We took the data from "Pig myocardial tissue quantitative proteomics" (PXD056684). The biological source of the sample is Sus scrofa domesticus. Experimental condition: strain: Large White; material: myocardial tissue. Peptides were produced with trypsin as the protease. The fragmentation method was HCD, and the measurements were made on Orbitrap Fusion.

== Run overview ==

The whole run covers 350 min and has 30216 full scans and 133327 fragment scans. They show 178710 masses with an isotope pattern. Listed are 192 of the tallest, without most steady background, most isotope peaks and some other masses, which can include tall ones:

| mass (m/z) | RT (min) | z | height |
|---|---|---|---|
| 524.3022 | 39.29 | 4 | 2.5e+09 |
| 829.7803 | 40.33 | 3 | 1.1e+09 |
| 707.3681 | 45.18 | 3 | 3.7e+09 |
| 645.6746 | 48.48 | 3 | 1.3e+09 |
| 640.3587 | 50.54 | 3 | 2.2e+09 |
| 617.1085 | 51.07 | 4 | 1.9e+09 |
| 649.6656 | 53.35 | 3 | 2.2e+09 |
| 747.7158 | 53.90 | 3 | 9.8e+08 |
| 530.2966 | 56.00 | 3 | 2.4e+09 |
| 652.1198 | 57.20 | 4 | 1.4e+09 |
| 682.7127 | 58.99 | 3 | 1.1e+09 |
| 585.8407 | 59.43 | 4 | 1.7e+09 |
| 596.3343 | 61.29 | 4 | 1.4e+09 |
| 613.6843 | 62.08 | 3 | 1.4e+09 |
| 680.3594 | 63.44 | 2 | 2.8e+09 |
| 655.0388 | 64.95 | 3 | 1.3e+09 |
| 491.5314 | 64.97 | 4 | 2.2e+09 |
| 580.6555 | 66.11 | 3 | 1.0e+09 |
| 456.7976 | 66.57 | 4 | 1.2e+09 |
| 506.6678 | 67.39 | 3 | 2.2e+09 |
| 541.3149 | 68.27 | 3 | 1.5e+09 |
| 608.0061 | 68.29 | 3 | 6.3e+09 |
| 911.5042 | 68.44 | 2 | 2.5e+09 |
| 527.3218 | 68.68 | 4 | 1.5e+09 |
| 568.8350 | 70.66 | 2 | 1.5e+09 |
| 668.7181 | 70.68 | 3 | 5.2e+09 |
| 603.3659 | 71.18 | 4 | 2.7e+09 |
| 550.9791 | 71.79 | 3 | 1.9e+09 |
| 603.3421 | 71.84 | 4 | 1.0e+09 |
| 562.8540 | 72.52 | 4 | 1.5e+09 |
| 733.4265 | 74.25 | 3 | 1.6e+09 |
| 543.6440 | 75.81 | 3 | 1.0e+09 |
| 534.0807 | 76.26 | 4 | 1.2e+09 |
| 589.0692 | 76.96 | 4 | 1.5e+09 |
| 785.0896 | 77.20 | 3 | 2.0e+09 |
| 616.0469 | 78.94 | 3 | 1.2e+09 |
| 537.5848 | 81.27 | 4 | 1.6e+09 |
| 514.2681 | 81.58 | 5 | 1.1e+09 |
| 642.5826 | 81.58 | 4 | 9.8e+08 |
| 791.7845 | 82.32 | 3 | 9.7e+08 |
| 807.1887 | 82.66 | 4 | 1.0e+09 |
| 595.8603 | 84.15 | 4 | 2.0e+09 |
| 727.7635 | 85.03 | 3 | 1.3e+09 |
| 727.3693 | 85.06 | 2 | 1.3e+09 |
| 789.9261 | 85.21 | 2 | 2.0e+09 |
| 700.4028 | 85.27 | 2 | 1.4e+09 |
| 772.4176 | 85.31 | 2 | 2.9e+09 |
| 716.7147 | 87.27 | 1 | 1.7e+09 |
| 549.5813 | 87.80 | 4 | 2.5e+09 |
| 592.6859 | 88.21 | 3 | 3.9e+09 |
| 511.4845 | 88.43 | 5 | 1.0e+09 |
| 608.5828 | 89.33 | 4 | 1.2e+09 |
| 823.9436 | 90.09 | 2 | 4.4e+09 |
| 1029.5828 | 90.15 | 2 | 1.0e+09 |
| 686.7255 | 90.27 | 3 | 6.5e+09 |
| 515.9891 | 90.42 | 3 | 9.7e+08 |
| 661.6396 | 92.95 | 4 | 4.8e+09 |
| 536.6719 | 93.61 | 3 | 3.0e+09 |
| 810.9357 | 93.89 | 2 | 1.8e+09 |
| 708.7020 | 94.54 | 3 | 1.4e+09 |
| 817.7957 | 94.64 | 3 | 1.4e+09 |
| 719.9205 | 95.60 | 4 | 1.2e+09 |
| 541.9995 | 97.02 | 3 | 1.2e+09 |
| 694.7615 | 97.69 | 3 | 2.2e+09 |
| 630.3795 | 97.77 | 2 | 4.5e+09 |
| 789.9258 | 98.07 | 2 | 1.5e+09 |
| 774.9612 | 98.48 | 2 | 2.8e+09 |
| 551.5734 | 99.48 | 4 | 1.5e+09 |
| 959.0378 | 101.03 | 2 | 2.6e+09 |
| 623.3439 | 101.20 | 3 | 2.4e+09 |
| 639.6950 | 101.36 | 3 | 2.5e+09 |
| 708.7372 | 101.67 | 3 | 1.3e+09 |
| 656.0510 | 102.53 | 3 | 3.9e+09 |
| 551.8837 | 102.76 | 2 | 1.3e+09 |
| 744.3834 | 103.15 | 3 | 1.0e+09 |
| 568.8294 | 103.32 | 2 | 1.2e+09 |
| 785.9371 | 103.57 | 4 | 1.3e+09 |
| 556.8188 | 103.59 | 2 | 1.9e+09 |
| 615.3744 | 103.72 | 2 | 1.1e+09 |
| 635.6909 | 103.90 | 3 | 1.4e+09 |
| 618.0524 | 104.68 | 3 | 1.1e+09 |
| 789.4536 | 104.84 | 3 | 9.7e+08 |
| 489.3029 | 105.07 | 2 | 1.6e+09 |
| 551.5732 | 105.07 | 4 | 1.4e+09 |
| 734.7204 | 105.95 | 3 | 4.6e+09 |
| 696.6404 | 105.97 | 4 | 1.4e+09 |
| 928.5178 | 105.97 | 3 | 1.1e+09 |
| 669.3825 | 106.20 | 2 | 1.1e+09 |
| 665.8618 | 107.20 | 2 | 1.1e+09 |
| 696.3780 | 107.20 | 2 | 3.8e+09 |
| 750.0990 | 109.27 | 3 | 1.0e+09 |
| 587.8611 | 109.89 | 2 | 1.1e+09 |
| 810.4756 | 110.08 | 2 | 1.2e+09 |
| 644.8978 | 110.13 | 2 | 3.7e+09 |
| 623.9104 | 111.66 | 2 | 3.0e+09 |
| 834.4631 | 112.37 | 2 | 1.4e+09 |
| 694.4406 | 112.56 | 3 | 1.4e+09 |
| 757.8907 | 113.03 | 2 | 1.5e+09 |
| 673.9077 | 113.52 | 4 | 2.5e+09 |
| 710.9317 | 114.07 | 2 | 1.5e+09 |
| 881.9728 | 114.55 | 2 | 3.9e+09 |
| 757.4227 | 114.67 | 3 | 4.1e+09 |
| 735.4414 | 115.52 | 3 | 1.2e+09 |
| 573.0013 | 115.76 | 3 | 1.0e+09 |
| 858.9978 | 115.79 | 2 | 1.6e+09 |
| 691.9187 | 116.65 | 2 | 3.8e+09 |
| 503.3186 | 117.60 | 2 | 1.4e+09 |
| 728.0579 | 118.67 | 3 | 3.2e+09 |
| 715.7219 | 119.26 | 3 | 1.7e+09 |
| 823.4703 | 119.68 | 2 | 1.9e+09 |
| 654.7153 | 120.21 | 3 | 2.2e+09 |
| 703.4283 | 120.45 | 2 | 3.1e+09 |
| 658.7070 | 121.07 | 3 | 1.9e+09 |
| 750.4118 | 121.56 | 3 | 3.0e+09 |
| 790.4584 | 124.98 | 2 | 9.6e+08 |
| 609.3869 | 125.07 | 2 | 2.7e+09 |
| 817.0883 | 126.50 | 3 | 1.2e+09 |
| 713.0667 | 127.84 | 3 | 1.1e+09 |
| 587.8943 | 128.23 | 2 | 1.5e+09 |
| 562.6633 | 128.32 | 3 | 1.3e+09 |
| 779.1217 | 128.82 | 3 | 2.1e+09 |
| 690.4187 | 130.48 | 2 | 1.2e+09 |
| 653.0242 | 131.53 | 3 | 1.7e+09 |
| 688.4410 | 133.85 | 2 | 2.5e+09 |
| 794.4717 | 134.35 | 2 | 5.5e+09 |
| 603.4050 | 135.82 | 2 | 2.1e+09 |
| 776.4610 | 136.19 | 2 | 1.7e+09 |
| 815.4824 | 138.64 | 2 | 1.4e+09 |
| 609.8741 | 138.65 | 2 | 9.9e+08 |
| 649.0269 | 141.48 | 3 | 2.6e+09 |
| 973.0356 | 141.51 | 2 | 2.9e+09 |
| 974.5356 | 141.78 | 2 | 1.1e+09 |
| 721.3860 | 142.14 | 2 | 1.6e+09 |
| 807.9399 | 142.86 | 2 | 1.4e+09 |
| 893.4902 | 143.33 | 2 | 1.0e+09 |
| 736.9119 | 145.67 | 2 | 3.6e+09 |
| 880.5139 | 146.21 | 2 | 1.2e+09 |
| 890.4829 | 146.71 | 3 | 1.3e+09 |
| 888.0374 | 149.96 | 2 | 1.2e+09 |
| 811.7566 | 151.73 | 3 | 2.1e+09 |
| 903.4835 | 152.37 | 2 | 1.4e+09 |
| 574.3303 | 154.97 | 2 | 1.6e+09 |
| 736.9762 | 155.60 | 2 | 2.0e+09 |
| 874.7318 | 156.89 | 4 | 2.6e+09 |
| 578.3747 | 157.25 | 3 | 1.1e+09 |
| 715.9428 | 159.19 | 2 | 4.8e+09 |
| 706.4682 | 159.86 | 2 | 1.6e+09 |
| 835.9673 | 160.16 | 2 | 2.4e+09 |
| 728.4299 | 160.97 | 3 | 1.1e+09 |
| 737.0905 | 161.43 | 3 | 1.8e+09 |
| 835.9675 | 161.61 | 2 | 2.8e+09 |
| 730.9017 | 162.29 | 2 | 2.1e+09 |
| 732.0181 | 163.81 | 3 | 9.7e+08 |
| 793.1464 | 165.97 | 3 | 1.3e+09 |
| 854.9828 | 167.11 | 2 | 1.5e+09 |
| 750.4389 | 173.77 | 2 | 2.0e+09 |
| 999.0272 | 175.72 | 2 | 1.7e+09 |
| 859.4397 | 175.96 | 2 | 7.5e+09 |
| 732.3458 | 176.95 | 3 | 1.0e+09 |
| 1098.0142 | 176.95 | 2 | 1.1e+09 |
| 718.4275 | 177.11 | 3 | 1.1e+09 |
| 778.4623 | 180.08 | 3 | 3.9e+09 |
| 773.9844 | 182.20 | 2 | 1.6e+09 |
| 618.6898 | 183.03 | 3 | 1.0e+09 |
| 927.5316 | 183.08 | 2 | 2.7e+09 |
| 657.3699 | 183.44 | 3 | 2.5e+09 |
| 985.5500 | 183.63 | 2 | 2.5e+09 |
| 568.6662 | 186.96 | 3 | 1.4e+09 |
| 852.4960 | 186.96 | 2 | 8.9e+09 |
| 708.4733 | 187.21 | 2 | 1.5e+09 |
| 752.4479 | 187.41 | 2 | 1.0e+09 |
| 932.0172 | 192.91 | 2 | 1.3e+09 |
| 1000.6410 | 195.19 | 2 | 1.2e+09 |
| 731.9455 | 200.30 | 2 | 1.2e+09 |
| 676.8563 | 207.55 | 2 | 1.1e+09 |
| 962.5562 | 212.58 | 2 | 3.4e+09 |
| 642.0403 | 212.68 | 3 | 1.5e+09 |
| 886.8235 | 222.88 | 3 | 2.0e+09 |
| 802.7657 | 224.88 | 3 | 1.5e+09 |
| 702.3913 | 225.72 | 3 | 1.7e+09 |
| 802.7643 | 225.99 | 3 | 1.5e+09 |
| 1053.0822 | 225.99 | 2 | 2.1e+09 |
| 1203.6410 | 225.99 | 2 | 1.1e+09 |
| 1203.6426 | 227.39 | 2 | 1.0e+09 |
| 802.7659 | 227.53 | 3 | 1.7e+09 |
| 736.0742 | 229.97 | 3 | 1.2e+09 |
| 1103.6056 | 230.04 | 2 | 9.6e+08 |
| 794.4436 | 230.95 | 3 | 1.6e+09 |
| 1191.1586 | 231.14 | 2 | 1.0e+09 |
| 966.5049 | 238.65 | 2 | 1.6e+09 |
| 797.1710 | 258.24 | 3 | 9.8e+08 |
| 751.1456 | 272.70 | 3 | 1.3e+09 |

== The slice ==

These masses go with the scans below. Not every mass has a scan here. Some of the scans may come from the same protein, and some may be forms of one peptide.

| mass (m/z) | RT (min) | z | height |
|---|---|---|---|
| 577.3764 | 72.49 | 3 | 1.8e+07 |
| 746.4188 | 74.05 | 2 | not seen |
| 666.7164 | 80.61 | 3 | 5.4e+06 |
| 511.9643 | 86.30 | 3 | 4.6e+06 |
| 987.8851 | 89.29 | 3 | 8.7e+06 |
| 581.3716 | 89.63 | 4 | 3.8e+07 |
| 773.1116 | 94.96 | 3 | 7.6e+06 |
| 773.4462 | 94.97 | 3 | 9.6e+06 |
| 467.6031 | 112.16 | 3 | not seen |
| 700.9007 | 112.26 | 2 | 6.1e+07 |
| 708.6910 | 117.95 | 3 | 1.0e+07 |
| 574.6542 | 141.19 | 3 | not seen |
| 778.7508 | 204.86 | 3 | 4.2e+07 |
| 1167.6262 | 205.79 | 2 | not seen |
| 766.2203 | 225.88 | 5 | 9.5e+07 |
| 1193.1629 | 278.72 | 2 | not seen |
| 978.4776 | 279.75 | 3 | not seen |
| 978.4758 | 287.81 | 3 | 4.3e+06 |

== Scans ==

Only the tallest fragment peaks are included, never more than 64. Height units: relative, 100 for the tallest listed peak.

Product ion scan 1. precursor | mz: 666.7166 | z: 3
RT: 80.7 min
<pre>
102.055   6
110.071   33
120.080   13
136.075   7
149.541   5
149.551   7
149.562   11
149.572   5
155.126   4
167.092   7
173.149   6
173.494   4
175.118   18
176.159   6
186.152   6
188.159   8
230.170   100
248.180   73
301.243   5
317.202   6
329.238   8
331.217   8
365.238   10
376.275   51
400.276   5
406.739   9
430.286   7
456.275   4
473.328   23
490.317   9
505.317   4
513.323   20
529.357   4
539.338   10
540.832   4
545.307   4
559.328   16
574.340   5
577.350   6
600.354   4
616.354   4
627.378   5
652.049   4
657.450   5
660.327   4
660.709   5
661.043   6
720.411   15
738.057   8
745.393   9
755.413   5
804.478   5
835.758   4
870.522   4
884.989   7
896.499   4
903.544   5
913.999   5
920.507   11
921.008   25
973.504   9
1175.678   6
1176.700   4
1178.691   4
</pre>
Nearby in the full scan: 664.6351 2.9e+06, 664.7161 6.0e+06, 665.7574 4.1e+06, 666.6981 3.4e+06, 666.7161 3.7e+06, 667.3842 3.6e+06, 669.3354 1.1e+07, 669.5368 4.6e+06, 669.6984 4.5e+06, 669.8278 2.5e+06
Peak labels: 102.06 is immonium E | 136.08 is immonium Y | 230.17 is tag ion | 331.22 is b1 | 376.28 is y1 | 513.32 is y4²⁺ | 539.34 is y2 | 559.33 is b3 | 616.35 is b4 | 627.38 is y6²⁺ | 660.71 is p-H2O³⁺ | 661.04 is p-NH3³⁺ | 720.41 is y8²⁺ | 745.39 is b5 | 973.50 is b7
Top hit: (tmt)-TLDGELDEK(tmt)YK(tmt)
Confidence: 0.99

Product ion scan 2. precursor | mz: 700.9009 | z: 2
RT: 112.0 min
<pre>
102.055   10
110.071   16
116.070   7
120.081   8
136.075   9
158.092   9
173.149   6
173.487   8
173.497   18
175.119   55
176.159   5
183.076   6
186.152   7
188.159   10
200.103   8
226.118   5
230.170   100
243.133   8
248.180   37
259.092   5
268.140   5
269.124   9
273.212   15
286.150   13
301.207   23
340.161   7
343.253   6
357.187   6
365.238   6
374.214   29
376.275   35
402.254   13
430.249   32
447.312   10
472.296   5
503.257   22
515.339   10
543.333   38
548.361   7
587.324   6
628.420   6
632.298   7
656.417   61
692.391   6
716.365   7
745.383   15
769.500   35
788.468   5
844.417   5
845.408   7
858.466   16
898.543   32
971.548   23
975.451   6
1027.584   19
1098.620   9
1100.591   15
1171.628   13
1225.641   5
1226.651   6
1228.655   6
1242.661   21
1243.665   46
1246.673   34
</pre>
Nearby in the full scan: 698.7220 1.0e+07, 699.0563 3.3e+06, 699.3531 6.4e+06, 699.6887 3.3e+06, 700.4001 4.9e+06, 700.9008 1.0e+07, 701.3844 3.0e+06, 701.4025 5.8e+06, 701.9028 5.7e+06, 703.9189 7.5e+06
Peak labels: 102.06 is immonium E | 158.09 is y1-NH3 | 175.12 is y1 | 200.10 is int. AQ | 230.17 is tag ion | 243.13 is int. EL | 259.09 is int. EE | 273.21 is a1 | 286.15 is y2-NH3 | 301.21 is b1 | 357.19 is y3-NH3 | 374.21 is y3 | 402.25 is a2 | 430.25 is b2 | 503.26 is y4 | 515.34 is a3 | 543.33 is b3 | 628.42 is a4 | 632.30 is y5 | 656.42 is b4 | 692.39 is p-NH3²⁺ | 745.38 is y6 | 769.50 is b5 | 858.47 is y7 | 898.54 is b6 | 971.55 is y8 | 1027.58 is b7 | 1098.62 is b8 | 1100.59 is y9
Top hit: (tmt)-AELLLEEAQR
Confidence: 0.99

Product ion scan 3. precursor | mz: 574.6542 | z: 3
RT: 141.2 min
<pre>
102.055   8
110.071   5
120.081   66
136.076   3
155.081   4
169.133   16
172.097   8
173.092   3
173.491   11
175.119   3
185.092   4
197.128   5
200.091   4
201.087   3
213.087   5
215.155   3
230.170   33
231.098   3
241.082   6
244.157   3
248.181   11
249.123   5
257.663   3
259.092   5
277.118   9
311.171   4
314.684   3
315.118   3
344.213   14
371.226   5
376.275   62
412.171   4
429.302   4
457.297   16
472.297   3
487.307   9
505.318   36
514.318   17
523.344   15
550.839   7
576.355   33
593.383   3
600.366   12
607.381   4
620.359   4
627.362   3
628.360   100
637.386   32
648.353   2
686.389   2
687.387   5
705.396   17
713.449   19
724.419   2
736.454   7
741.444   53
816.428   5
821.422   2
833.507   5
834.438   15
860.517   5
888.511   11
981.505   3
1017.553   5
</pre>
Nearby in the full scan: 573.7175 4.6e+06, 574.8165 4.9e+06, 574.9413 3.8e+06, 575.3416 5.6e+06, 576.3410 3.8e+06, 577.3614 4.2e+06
Peak labels: 102.06 is immonium E | 120.08 is immonium F | 173.09 is int. EA-CO | 201.09 is int. EA | 230.17 is tag ion | 231.10 is int. EE-CO | 241.08 is int. EE-H2O | 244.16 is y2-H2O²⁺ | 249.12 is int. FE-CO | 259.09 is int. EE | 277.12 is int. FE | 344.21 is b1 | 376.28 is y1 | 429.30 is a2 | 457.30 is b2 | 487.31 is y2-H2O | 505.32 is y2 | 514.32 is b3 | 576.36 is y3 | 600.37 is a4 | 628.36 is b4 | 687.39 is y4-H2O | 705.40 is y4 | 713.45 is a5 | 724.42 is b5-NH3 | 741.44 is b5 | 816.43 is y5-H2O | 834.44 is y5 | 860.52 is a6 | 888.51 is b6 | 981.51 is y6 | 1017.55 is b7
Top hit: (tmt)-NIGNLFEEAEK(tmt)
Confidence: 0.99

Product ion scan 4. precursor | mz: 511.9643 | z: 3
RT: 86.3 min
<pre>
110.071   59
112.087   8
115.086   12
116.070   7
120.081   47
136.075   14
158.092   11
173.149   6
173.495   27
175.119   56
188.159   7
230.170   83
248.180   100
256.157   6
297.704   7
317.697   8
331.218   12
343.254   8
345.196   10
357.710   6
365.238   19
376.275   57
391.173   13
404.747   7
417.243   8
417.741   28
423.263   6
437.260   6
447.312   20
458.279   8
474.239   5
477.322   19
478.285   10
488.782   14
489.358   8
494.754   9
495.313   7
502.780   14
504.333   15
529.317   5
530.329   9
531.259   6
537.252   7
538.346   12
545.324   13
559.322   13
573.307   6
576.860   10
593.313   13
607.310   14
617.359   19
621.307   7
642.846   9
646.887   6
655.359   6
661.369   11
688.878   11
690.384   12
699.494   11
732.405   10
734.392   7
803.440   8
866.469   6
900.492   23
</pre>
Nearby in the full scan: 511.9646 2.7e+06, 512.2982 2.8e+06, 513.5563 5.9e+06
Peak labels: 112.09 is immonium R-NH3 | 120.08 is immonium F | 158.09 is y1-NH3 | 175.12 is y1 | 230.17 is tag ion | 317.70 is b3²⁺ | 331.22 is b1 | 357.71 is b4-NH3²⁺ | 417.24 is y3 | 437.26 is b6²⁺ | 478.29 is b2 | 502.78 is b7²⁺ | 530.33 is y4 | 559.32 is b8²⁺ | 617.36 is b3-NH3 | 661.37 is y5 | 732.41 is y6 | 803.44 is y7 | 900.49 is y8
Top hit: (tmt)-TFRPAAMLIER
Confidence: 0.99

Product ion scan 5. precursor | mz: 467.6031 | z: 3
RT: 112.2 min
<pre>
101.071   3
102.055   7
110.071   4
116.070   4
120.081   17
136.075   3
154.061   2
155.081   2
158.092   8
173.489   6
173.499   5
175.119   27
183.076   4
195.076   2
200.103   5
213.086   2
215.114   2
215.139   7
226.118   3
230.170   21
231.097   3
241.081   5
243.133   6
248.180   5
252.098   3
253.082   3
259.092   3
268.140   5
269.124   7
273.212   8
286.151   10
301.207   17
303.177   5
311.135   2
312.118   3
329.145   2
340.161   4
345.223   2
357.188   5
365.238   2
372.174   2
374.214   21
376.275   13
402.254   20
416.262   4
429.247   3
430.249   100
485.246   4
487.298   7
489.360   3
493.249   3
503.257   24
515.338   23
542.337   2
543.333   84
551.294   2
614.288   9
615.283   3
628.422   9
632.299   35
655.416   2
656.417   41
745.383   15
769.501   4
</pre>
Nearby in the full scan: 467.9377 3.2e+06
Same neutral mass as scan 2, in a different charge state and at about the same time. Recurring here: scan 2's b3, b4, b5, y1, y3, y4, y5 and y6.
Peak labels: 101.07 is immonium Q | 102.06 is immonium E | 158.09 is y1-NH3 | 175.12 is y1 | 200.10 is int. AQ | 215.14 is int. EL-CO | 230.17 is tag ion | 231.10 is int. EE-CO | 241.08 is int. EE-H2O | 243.13 is int. EL | 259.09 is int. EE | 273.21 is a1 | 286.15 is y2-NH3 | 301.21 is b1 | 303.18 is y2 | 311.14 is int. EAQ-H2O | 329.15 is int. EAQ | 357.19 is y3-NH3 | 372.17 is int. LEE | 374.21 is y3 | 402.25 is a2 | 430.25 is b2 | 485.25 is y4-H2O | 503.26 is y4 | 515.34 is a3 | 543.33 is b3 | 614.29 is y5-H2O | 628.42 is a4 | 632.30 is y5 | 656.42 is b4 | 745.38 is y6 | 769.50 is b5
Top hit: (tmt)-AELLLEEAQR
Confidence: 0.99

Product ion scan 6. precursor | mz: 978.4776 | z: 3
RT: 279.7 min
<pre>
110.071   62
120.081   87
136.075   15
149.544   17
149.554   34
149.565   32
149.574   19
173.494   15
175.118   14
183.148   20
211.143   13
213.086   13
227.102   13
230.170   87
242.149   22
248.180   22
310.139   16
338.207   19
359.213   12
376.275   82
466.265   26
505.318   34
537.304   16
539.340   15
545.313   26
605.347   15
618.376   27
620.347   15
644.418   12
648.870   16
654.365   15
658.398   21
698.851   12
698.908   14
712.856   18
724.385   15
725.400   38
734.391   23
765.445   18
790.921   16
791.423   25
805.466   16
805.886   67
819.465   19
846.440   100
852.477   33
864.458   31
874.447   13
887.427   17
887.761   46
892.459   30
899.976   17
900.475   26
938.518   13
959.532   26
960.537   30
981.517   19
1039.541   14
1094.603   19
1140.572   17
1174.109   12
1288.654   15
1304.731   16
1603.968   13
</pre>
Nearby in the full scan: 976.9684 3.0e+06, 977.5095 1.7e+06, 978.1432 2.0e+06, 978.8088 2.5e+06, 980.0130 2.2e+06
Peak labels: 120.08 is immonium F | 175.12 is y1 | 230.17 is tag ion | 545.31 is b3 | 658.40 is b4 | 805.47 is b5
Top hit: (tmt)-SLDIFTVGSSGDGVVTN(deam)SAWEMFQR
Confidence: 0.20
Could also be: (tmt)-SLDIFTVGSSGDGVVTNSAWEMFQ(deam)R, probability 0.20; anything else, probability 0.60

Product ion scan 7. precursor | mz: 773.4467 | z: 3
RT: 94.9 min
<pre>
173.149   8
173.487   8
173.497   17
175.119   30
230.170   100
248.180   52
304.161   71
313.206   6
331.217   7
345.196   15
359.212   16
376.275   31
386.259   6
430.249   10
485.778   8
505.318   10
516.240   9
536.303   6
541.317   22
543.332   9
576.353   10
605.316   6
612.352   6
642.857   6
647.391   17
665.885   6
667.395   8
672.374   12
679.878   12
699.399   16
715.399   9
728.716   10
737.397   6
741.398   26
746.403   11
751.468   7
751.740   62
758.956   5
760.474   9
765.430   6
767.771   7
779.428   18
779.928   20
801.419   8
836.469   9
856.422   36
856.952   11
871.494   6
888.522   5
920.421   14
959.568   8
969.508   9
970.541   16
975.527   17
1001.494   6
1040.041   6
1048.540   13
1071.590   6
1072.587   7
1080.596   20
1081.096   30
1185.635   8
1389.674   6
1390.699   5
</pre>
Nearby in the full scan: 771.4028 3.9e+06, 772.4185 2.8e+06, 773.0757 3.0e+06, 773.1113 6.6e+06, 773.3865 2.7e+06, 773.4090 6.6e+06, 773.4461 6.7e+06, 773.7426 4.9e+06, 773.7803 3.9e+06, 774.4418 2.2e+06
Peak labels: 230.17 is tag ion | 331.22 is a1 | 359.21 is b1 | 376.28 is y1 | 430.25 is b2 | 505.32 is y2 | 543.33 is b3 | 576.35 is y3 | 647.39 is y4 | 672.37 is b4 | 679.88 is b8²⁺ | 715.40 is b9²⁺ | 758.96 is y10²⁺ | 760.47 is y5 | 779.43 is b10²⁺ | 779.93 is b10²⁺ isotope | 801.42 is b5 | 871.49 is b12²⁺ | 959.57 is y7 | 1001.49 is b7
Top hit: (tmt)-EALEEAEK(tmt)AQIAAEK(tmt) as its M+1 isotope
Confidence: 0.99

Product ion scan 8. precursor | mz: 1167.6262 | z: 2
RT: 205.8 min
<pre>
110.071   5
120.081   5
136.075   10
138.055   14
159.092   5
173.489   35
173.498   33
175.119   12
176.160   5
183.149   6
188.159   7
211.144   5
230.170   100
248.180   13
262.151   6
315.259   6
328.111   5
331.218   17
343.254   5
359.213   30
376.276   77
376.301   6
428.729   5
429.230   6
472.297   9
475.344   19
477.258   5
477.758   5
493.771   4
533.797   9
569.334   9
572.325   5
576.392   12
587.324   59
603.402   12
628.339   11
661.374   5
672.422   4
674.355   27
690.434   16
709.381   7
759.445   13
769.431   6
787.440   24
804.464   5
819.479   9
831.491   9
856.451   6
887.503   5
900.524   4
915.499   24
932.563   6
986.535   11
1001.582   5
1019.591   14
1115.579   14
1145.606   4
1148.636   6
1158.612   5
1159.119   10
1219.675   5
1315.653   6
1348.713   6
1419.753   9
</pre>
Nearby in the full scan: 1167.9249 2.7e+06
Peak labels: 230.17 is tag ion | 331.22 is a1 | 359.21 is b1 | 376.28 is y1 | 472.30 is b2 | 475.34 is y2 | 576.39 is y3 | 587.32 is b3 | 672.42 is y4-H2O | 674.36 is b4 | 690.43 is y4 | 759.45 is a5 | 769.43 is b5-H2O | 787.44 is b5 | 819.48 is y5 | 887.50 is a6 | 915.50 is b6 | 932.56 is y6 | 986.54 is b7 | 1001.58 is y7-H2O | 1019.59 is y7 | 1115.58 is b8 | 1148.64 is y8 | 1158.61 is p-H2O²⁺ | 1159.12 is p-NH3²⁺ | 1219.68 is y9 | 1315.65 is b10 | 1348.71 is y10 | 1419.75 is y11
Top hit: (tmt)-ELDSLQAEAESLENTVK(tmt)
Confidence: 0.99

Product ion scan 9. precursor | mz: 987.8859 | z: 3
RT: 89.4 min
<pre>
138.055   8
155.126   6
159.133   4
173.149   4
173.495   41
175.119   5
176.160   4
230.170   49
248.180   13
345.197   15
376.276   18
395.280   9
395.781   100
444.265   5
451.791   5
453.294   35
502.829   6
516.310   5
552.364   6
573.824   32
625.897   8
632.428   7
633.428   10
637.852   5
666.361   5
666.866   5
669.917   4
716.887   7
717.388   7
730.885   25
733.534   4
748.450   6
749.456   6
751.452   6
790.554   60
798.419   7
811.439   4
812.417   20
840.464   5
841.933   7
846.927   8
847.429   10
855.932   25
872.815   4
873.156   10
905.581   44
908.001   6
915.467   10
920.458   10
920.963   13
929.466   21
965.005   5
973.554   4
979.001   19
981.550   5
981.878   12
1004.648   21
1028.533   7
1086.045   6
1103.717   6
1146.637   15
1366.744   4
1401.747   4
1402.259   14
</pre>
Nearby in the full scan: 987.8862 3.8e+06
Peak labels: none made
Top hit: not identified
Several fragments fit a peptide of similar m/z: (tmt)-DVTK(tmt)EDQGEYSFVVDGK(tmt)K(tmt)/3 at m/z 987.55, with 376.28 is y1 | 444.27 is b2 | 733.53 is y2 | 790.55 is y3 | 905.58 is y4 | 1004.65 is y5 | 1103.72 is y6 | 1146.64 is b6

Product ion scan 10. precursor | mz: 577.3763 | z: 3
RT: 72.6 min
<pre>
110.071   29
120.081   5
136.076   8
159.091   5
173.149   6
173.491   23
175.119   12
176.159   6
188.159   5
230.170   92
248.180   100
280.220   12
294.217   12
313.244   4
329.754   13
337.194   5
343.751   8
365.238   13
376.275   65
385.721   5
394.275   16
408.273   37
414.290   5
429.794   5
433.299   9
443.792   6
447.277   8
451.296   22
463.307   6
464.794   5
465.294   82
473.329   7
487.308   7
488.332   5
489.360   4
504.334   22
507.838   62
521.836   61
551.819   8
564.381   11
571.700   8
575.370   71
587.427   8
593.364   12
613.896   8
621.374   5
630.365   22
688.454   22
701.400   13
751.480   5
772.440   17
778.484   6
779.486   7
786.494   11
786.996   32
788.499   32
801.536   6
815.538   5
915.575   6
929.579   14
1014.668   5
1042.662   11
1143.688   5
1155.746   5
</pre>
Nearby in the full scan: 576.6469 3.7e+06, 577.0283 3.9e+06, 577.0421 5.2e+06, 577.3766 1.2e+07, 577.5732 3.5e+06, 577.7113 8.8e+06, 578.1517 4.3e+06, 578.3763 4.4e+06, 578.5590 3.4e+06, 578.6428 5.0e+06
Peak labels: 230.17 is tag ion | 294.22 is b1²⁺ | 343.75 is b2²⁺ | 376.28 is y1 | 408.27 is b3²⁺ | 465.29 is b4²⁺ | 487.31 is y2-NH3 | 504.33 is y2 | 521.84 is b5²⁺ | 571.70 is p-NH3³⁺ | 575.37 is y3 | 587.43 is b1 | 613.90 is b7²⁺ | 688.45 is y4 | 801.54 is y5 | 815.54 is b3 | 915.58 is y6 | 929.58 is b4 | 1014.67 is a5 | 1042.66 is b5 | 1143.69 is y8 | 1155.75 is b6
Top hit: (tmt)-K(tmt)VENLIAQK(tmt)
Confidence: 0.99

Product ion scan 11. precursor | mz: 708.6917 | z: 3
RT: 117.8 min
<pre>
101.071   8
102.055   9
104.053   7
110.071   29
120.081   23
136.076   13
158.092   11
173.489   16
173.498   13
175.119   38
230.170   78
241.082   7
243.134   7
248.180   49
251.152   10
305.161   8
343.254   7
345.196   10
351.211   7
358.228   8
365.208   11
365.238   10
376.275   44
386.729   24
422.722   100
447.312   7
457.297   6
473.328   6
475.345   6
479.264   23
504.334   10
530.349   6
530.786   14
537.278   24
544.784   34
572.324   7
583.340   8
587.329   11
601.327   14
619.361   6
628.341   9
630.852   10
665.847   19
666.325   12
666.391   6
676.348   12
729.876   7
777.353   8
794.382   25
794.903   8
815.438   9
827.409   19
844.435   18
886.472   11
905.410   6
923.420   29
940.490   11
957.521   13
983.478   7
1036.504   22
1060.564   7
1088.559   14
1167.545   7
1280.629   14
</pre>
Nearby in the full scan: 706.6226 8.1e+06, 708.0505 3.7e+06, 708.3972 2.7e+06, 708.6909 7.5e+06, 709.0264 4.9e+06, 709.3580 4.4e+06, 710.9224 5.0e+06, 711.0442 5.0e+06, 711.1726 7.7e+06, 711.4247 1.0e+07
Peak labels: 101.07 is immonium Q | 102.06 is immonium E | 104.05 is immonium M | 120.08 is immonium F | 158.09 is y1-NH3 | 175.12 is y1 | 230.17 is tag ion | 243.13 is int. LE | 251.15 is b2²⁺ | 305.16 is y2-NH3 | 345.20 is b1 | 365.21 is b4²⁺ | 422.72 is b5²⁺ | 479.26 is b6²⁺ | 537.28 is y4 | 544.78 is b7²⁺ | 583.34 is b3-NH3 | 601.33 is b8²⁺ | 665.85 is b9²⁺ | 666.33 is y5 | 729.88 is b10²⁺ | 777.35 is y6-NH3 | 794.38 is y6 | 827.41 is b5-NH3 | 844.44 is b5 | 905.41 is y7-H2O | 923.42 is y7 | 940.49 is b6-NH3 | 957.52 is b6 | 1036.50 is y8 | 1060.56 is a7 | 1088.56 is b7 | 1167.55 is y9 | 1280.63 is y10
Top hit: (tmt)-DRVEDLMLEQESQFR
Confidence: 0.99

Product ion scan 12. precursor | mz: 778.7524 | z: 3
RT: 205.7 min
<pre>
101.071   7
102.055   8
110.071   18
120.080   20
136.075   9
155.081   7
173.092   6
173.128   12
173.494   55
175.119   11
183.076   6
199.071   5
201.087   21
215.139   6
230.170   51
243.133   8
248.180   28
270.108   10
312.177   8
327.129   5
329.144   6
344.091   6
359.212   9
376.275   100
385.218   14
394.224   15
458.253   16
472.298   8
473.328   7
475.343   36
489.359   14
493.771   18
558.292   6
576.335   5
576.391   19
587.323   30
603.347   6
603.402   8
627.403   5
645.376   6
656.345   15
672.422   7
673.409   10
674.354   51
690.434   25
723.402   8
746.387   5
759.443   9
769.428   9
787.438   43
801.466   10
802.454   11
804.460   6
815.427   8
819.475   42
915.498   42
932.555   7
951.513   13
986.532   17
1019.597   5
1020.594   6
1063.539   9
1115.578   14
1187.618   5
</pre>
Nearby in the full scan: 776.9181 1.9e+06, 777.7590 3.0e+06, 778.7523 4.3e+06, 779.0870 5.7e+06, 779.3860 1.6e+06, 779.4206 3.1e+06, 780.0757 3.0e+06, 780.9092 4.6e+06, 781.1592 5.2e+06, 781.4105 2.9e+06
The same neutral mass as scan 8, at another charge and at about the same time. The peaks in common include that scan's b8, y1, y2, y3, y4, y5, y6 and y7.
Peak labels: 101.07 is immonium Q | 102.06 is immonium E | 173.09 is int. AE-CO | 183.08 is int. AE-H2O | 201.09 is int. AE | 215.14 is int. LE-CO | 230.17 is tag ion | 243.13 is int. LE | 329.14 is int. QAE | 359.21 is b1 | 376.28 is y1 | 472.30 is b2 | 475.34 is y2 | 576.39 is y3 | 587.32 is b3 | 656.35 is b4-H2O | 672.42 is y4-H2O | 673.41 is y4-NH3 | 674.35 is b4 | 690.43 is y4 | 759.44 is a5 | 769.43 is b5-H2O | 787.44 is b5 | 801.47 is y5-H2O | 802.45 is y5-NH3 | 819.48 is y5 | 915.50 is b6 | 932.56 is y6 | 986.53 is b7 | 1019.60 is y7 | 1020.59 is y7 isotope | 1115.58 is b8
Top hit: (tmt)-ELDSLQAEAESLENTVK(tmt)
Confidence: 0.99
Likely also present: (tmt)-FQAFLDVSHFTPDEVTVR/3 at m/z 779.74, with 175.12 is y1 | 576.34 is b3 | 603.35 is y5 | 723.40 is b4 | 815.43 is y7 | 951.51 is b6 | 1063.54 is y9

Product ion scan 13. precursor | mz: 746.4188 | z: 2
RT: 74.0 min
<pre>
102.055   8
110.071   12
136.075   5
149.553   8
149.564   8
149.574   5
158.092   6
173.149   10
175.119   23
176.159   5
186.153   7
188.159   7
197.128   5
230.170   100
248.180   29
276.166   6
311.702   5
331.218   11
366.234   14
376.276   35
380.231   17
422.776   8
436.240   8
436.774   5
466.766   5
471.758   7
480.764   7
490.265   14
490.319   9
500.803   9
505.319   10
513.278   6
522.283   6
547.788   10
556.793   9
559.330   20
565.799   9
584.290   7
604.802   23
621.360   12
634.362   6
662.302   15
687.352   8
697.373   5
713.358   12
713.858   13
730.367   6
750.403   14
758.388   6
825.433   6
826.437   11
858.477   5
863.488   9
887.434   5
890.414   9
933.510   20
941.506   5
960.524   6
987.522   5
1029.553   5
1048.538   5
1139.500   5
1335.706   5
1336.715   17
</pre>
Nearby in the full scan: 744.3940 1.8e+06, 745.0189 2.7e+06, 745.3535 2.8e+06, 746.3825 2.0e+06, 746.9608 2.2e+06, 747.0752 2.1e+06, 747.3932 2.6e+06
Peak labels: 102.06 is immonium E | 230.17 is tag ion | 331.22 is b1 | 376.28 is y1 | 505.32 is y2 | 559.33 is b3 | 634.36 is y3 | 858.48 is b6 | 933.51 is y6 | 987.52 is b7 | 1048.54 is y7
Top hit: (tmt)-TLDGELEEK(tmt)
Confidence: 0.99

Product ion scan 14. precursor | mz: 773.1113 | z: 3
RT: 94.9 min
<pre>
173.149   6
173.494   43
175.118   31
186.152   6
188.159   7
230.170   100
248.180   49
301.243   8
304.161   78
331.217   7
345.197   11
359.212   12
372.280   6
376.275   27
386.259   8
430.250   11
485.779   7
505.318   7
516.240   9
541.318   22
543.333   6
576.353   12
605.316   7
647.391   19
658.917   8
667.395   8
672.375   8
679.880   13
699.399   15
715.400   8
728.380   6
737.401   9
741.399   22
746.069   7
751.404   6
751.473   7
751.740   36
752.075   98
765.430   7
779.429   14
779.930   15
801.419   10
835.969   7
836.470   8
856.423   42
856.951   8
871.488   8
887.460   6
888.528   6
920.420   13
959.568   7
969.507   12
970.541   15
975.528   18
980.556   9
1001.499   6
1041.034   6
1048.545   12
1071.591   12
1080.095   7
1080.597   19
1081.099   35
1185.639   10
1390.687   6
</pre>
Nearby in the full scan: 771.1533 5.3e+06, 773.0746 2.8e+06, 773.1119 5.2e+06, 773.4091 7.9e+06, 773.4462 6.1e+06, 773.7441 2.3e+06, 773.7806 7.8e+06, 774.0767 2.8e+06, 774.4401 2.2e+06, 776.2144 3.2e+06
Peak labels: 230.17 is tag ion | 331.22 is a1 | 359.21 is b1 | 376.28 is y1 | 430.25 is b2 | 505.32 is y2 | 543.33 is b3 | 576.35 is y3 | 647.39 is y4 | 658.92 is y8²⁺ | 672.38 is b4 | 679.88 is b8²⁺ | 715.40 is b9²⁺ | 779.43 is b10²⁺ | 779.93 is b10²⁺ isotope | 801.42 is b5 | 835.97 is b11²⁺ | 836.47 is b11²⁺ isotope | 871.49 is b12²⁺ | 888.53 is y6 | 959.57 is y7 | 1001.50 is b7
Top hit: (tmt)-EALEEAEK(tmt)AQIAAEK(tmt)
Confidence: 0.99
Likely also present: (tmt)-M(ox)LDAEDIVNTPK(tmt)PDER/3 at m/z 773.07, with 175.12 is y1 | 304.16 is y2 | 516.24 is y4 | 605.32 is b3 | 920.42 is b6 | 1071.59 is y7 | 1185.64 is y8

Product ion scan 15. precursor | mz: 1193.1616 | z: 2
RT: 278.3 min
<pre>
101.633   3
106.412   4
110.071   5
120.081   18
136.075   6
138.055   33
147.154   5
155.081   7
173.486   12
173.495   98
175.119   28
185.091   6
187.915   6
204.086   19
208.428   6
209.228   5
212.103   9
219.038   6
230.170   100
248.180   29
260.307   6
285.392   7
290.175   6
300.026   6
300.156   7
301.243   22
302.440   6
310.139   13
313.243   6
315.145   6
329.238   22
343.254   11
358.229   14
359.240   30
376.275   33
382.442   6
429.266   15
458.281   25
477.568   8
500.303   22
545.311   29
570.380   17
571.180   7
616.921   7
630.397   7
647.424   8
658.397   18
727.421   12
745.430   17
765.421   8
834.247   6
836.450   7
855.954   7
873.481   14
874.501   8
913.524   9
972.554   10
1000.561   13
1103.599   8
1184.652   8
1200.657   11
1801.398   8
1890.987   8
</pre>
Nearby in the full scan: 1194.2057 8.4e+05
Peak labels: 175.12 is y1 | 230.17 is tag ion | 300.16 is int. ADI | 301.24 is a1 | 329.24 is b1 | 359.24 is y3 | 458.28 is b2 | 545.31 is b3 | 630.40 is a4 | 658.40 is b4 | 727.42 is b5-H2O | 745.43 is b5 | 855.95 is y16-NH3²⁺ | 873.48 is b6 | 972.55 is b7 | 1184.65 is p-NH3²⁺ | 1200.66 is b9
Top hit: (tmt)-VESLSQVEVILQQSAADIAR
Confidence: 0.99

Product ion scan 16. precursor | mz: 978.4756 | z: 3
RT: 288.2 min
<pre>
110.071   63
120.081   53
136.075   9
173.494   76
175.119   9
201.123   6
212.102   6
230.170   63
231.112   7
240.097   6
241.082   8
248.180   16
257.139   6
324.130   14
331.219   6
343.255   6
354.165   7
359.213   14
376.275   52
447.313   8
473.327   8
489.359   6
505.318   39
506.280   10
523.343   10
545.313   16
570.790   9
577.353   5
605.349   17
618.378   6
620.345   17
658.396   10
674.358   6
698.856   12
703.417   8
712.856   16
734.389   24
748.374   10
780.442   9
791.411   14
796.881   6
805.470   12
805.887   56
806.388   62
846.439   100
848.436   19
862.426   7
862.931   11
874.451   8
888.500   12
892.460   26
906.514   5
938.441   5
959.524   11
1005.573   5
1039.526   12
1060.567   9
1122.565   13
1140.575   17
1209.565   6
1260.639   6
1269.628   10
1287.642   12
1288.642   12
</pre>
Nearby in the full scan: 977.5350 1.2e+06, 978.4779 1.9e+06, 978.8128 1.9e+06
Peak labels: 120.08 is immonium F | 175.12 is y1 | 230.17 is tag ion | 545.31 is b3 | 658.40 is b4 | 805.47 is b5 | 888.50 is b6-H2O | 906.51 is b6 | 1005.57 is b7
Top hit: (tmt)-SLDIFTVGSSGDGVVTN(deam)SAWEMFQR
Confidence: 0.30
Could also be: (tmt)-SLDIFTVGSSGDGVVTNSAWEMFQ(deam)R, probability 0.20; anything else, probability 0.50

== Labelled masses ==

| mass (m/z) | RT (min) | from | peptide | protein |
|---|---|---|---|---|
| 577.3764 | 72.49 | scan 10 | (tmt)-K(tmt)VENLIAQK(tmt) | Laminin subunit beta-1 (A0A8D1QYF3) |
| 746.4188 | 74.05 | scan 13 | (tmt)-TLDGELEEK(tmt) | Laminin subunit beta-1 (A0A8D1QYF3) |
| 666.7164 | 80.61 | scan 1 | (tmt)-TLDGELDEK(tmt)YK(tmt) | a variant or close relative of Laminin subunit beta-1 (A0A8D1QYF3) |
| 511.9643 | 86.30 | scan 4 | (tmt)-TFRPAAMLIER | Laminin subunit beta-1 (A0A8D1QYF3) |
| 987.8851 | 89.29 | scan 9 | no label | - |
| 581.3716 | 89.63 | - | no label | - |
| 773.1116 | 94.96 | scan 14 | (tmt)-EALEEAEK(tmt)AQIAAEK(tmt) | Laminin subunit beta-1 (A0A8D1QYF3) |
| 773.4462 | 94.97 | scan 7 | (tmt)-EALEEAEK(tmt)AQIAAEK(tmt) as its M+1 isotope | Laminin subunit beta-1 (A0A8D1QYF3) |
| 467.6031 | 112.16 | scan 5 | (tmt)-AELLLEEAQR | Laminin subunit beta-1 (A0A8D1QYF3) |
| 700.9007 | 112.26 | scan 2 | (tmt)-AELLLEEAQR | Laminin subunit beta-1 (A0A8D1QYF3) |
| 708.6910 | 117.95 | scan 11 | (tmt)-DRVEDLMLEQESQFR | Laminin subunit beta-1 (A0A8D1QYF3) |
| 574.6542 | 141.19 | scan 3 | (tmt)-NIGNLFEEAEK(tmt) | Laminin subunit beta-1 (A0A8D1QYF3) |
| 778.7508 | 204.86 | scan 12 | (tmt)-ELDSLQAEAESLENTVK(tmt) | Laminin subunit beta-1 (A0A8D1QYF3) |
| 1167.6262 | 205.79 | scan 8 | (tmt)-ELDSLQAEAESLENTVK(tmt) | Laminin subunit beta-1 (A0A8D1QYF3) |
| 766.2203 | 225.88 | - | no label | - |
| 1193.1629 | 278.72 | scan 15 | (tmt)-VESLSQVEVILQQSAADIAR | Laminin subunit beta-1 (A0A8D1QYF3) |
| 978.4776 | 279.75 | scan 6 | (tmt)-SLDIFTVGSSGDGVVTN(deam)SAWEMFQR (only a guess) | Laminin subunit beta-1 (A0A8D1QYF3), if the peptide is right |
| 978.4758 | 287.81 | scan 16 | (tmt)-SLDIFTVGSSGDGVVTN(deam)SAWEMFQR (only a guess) | Laminin subunit beta-1 (A0A8D1QYF3), if the peptide is right |

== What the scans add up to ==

- Scans 1, 2, 3, 4, 5, 7, 8, 10, 11, 12, 13, 14 and 15: 10 peptides of Laminin subunit beta-1 (A0A8D1QYF3) or of its close relatives. Scans 6 and 16 may belong here too.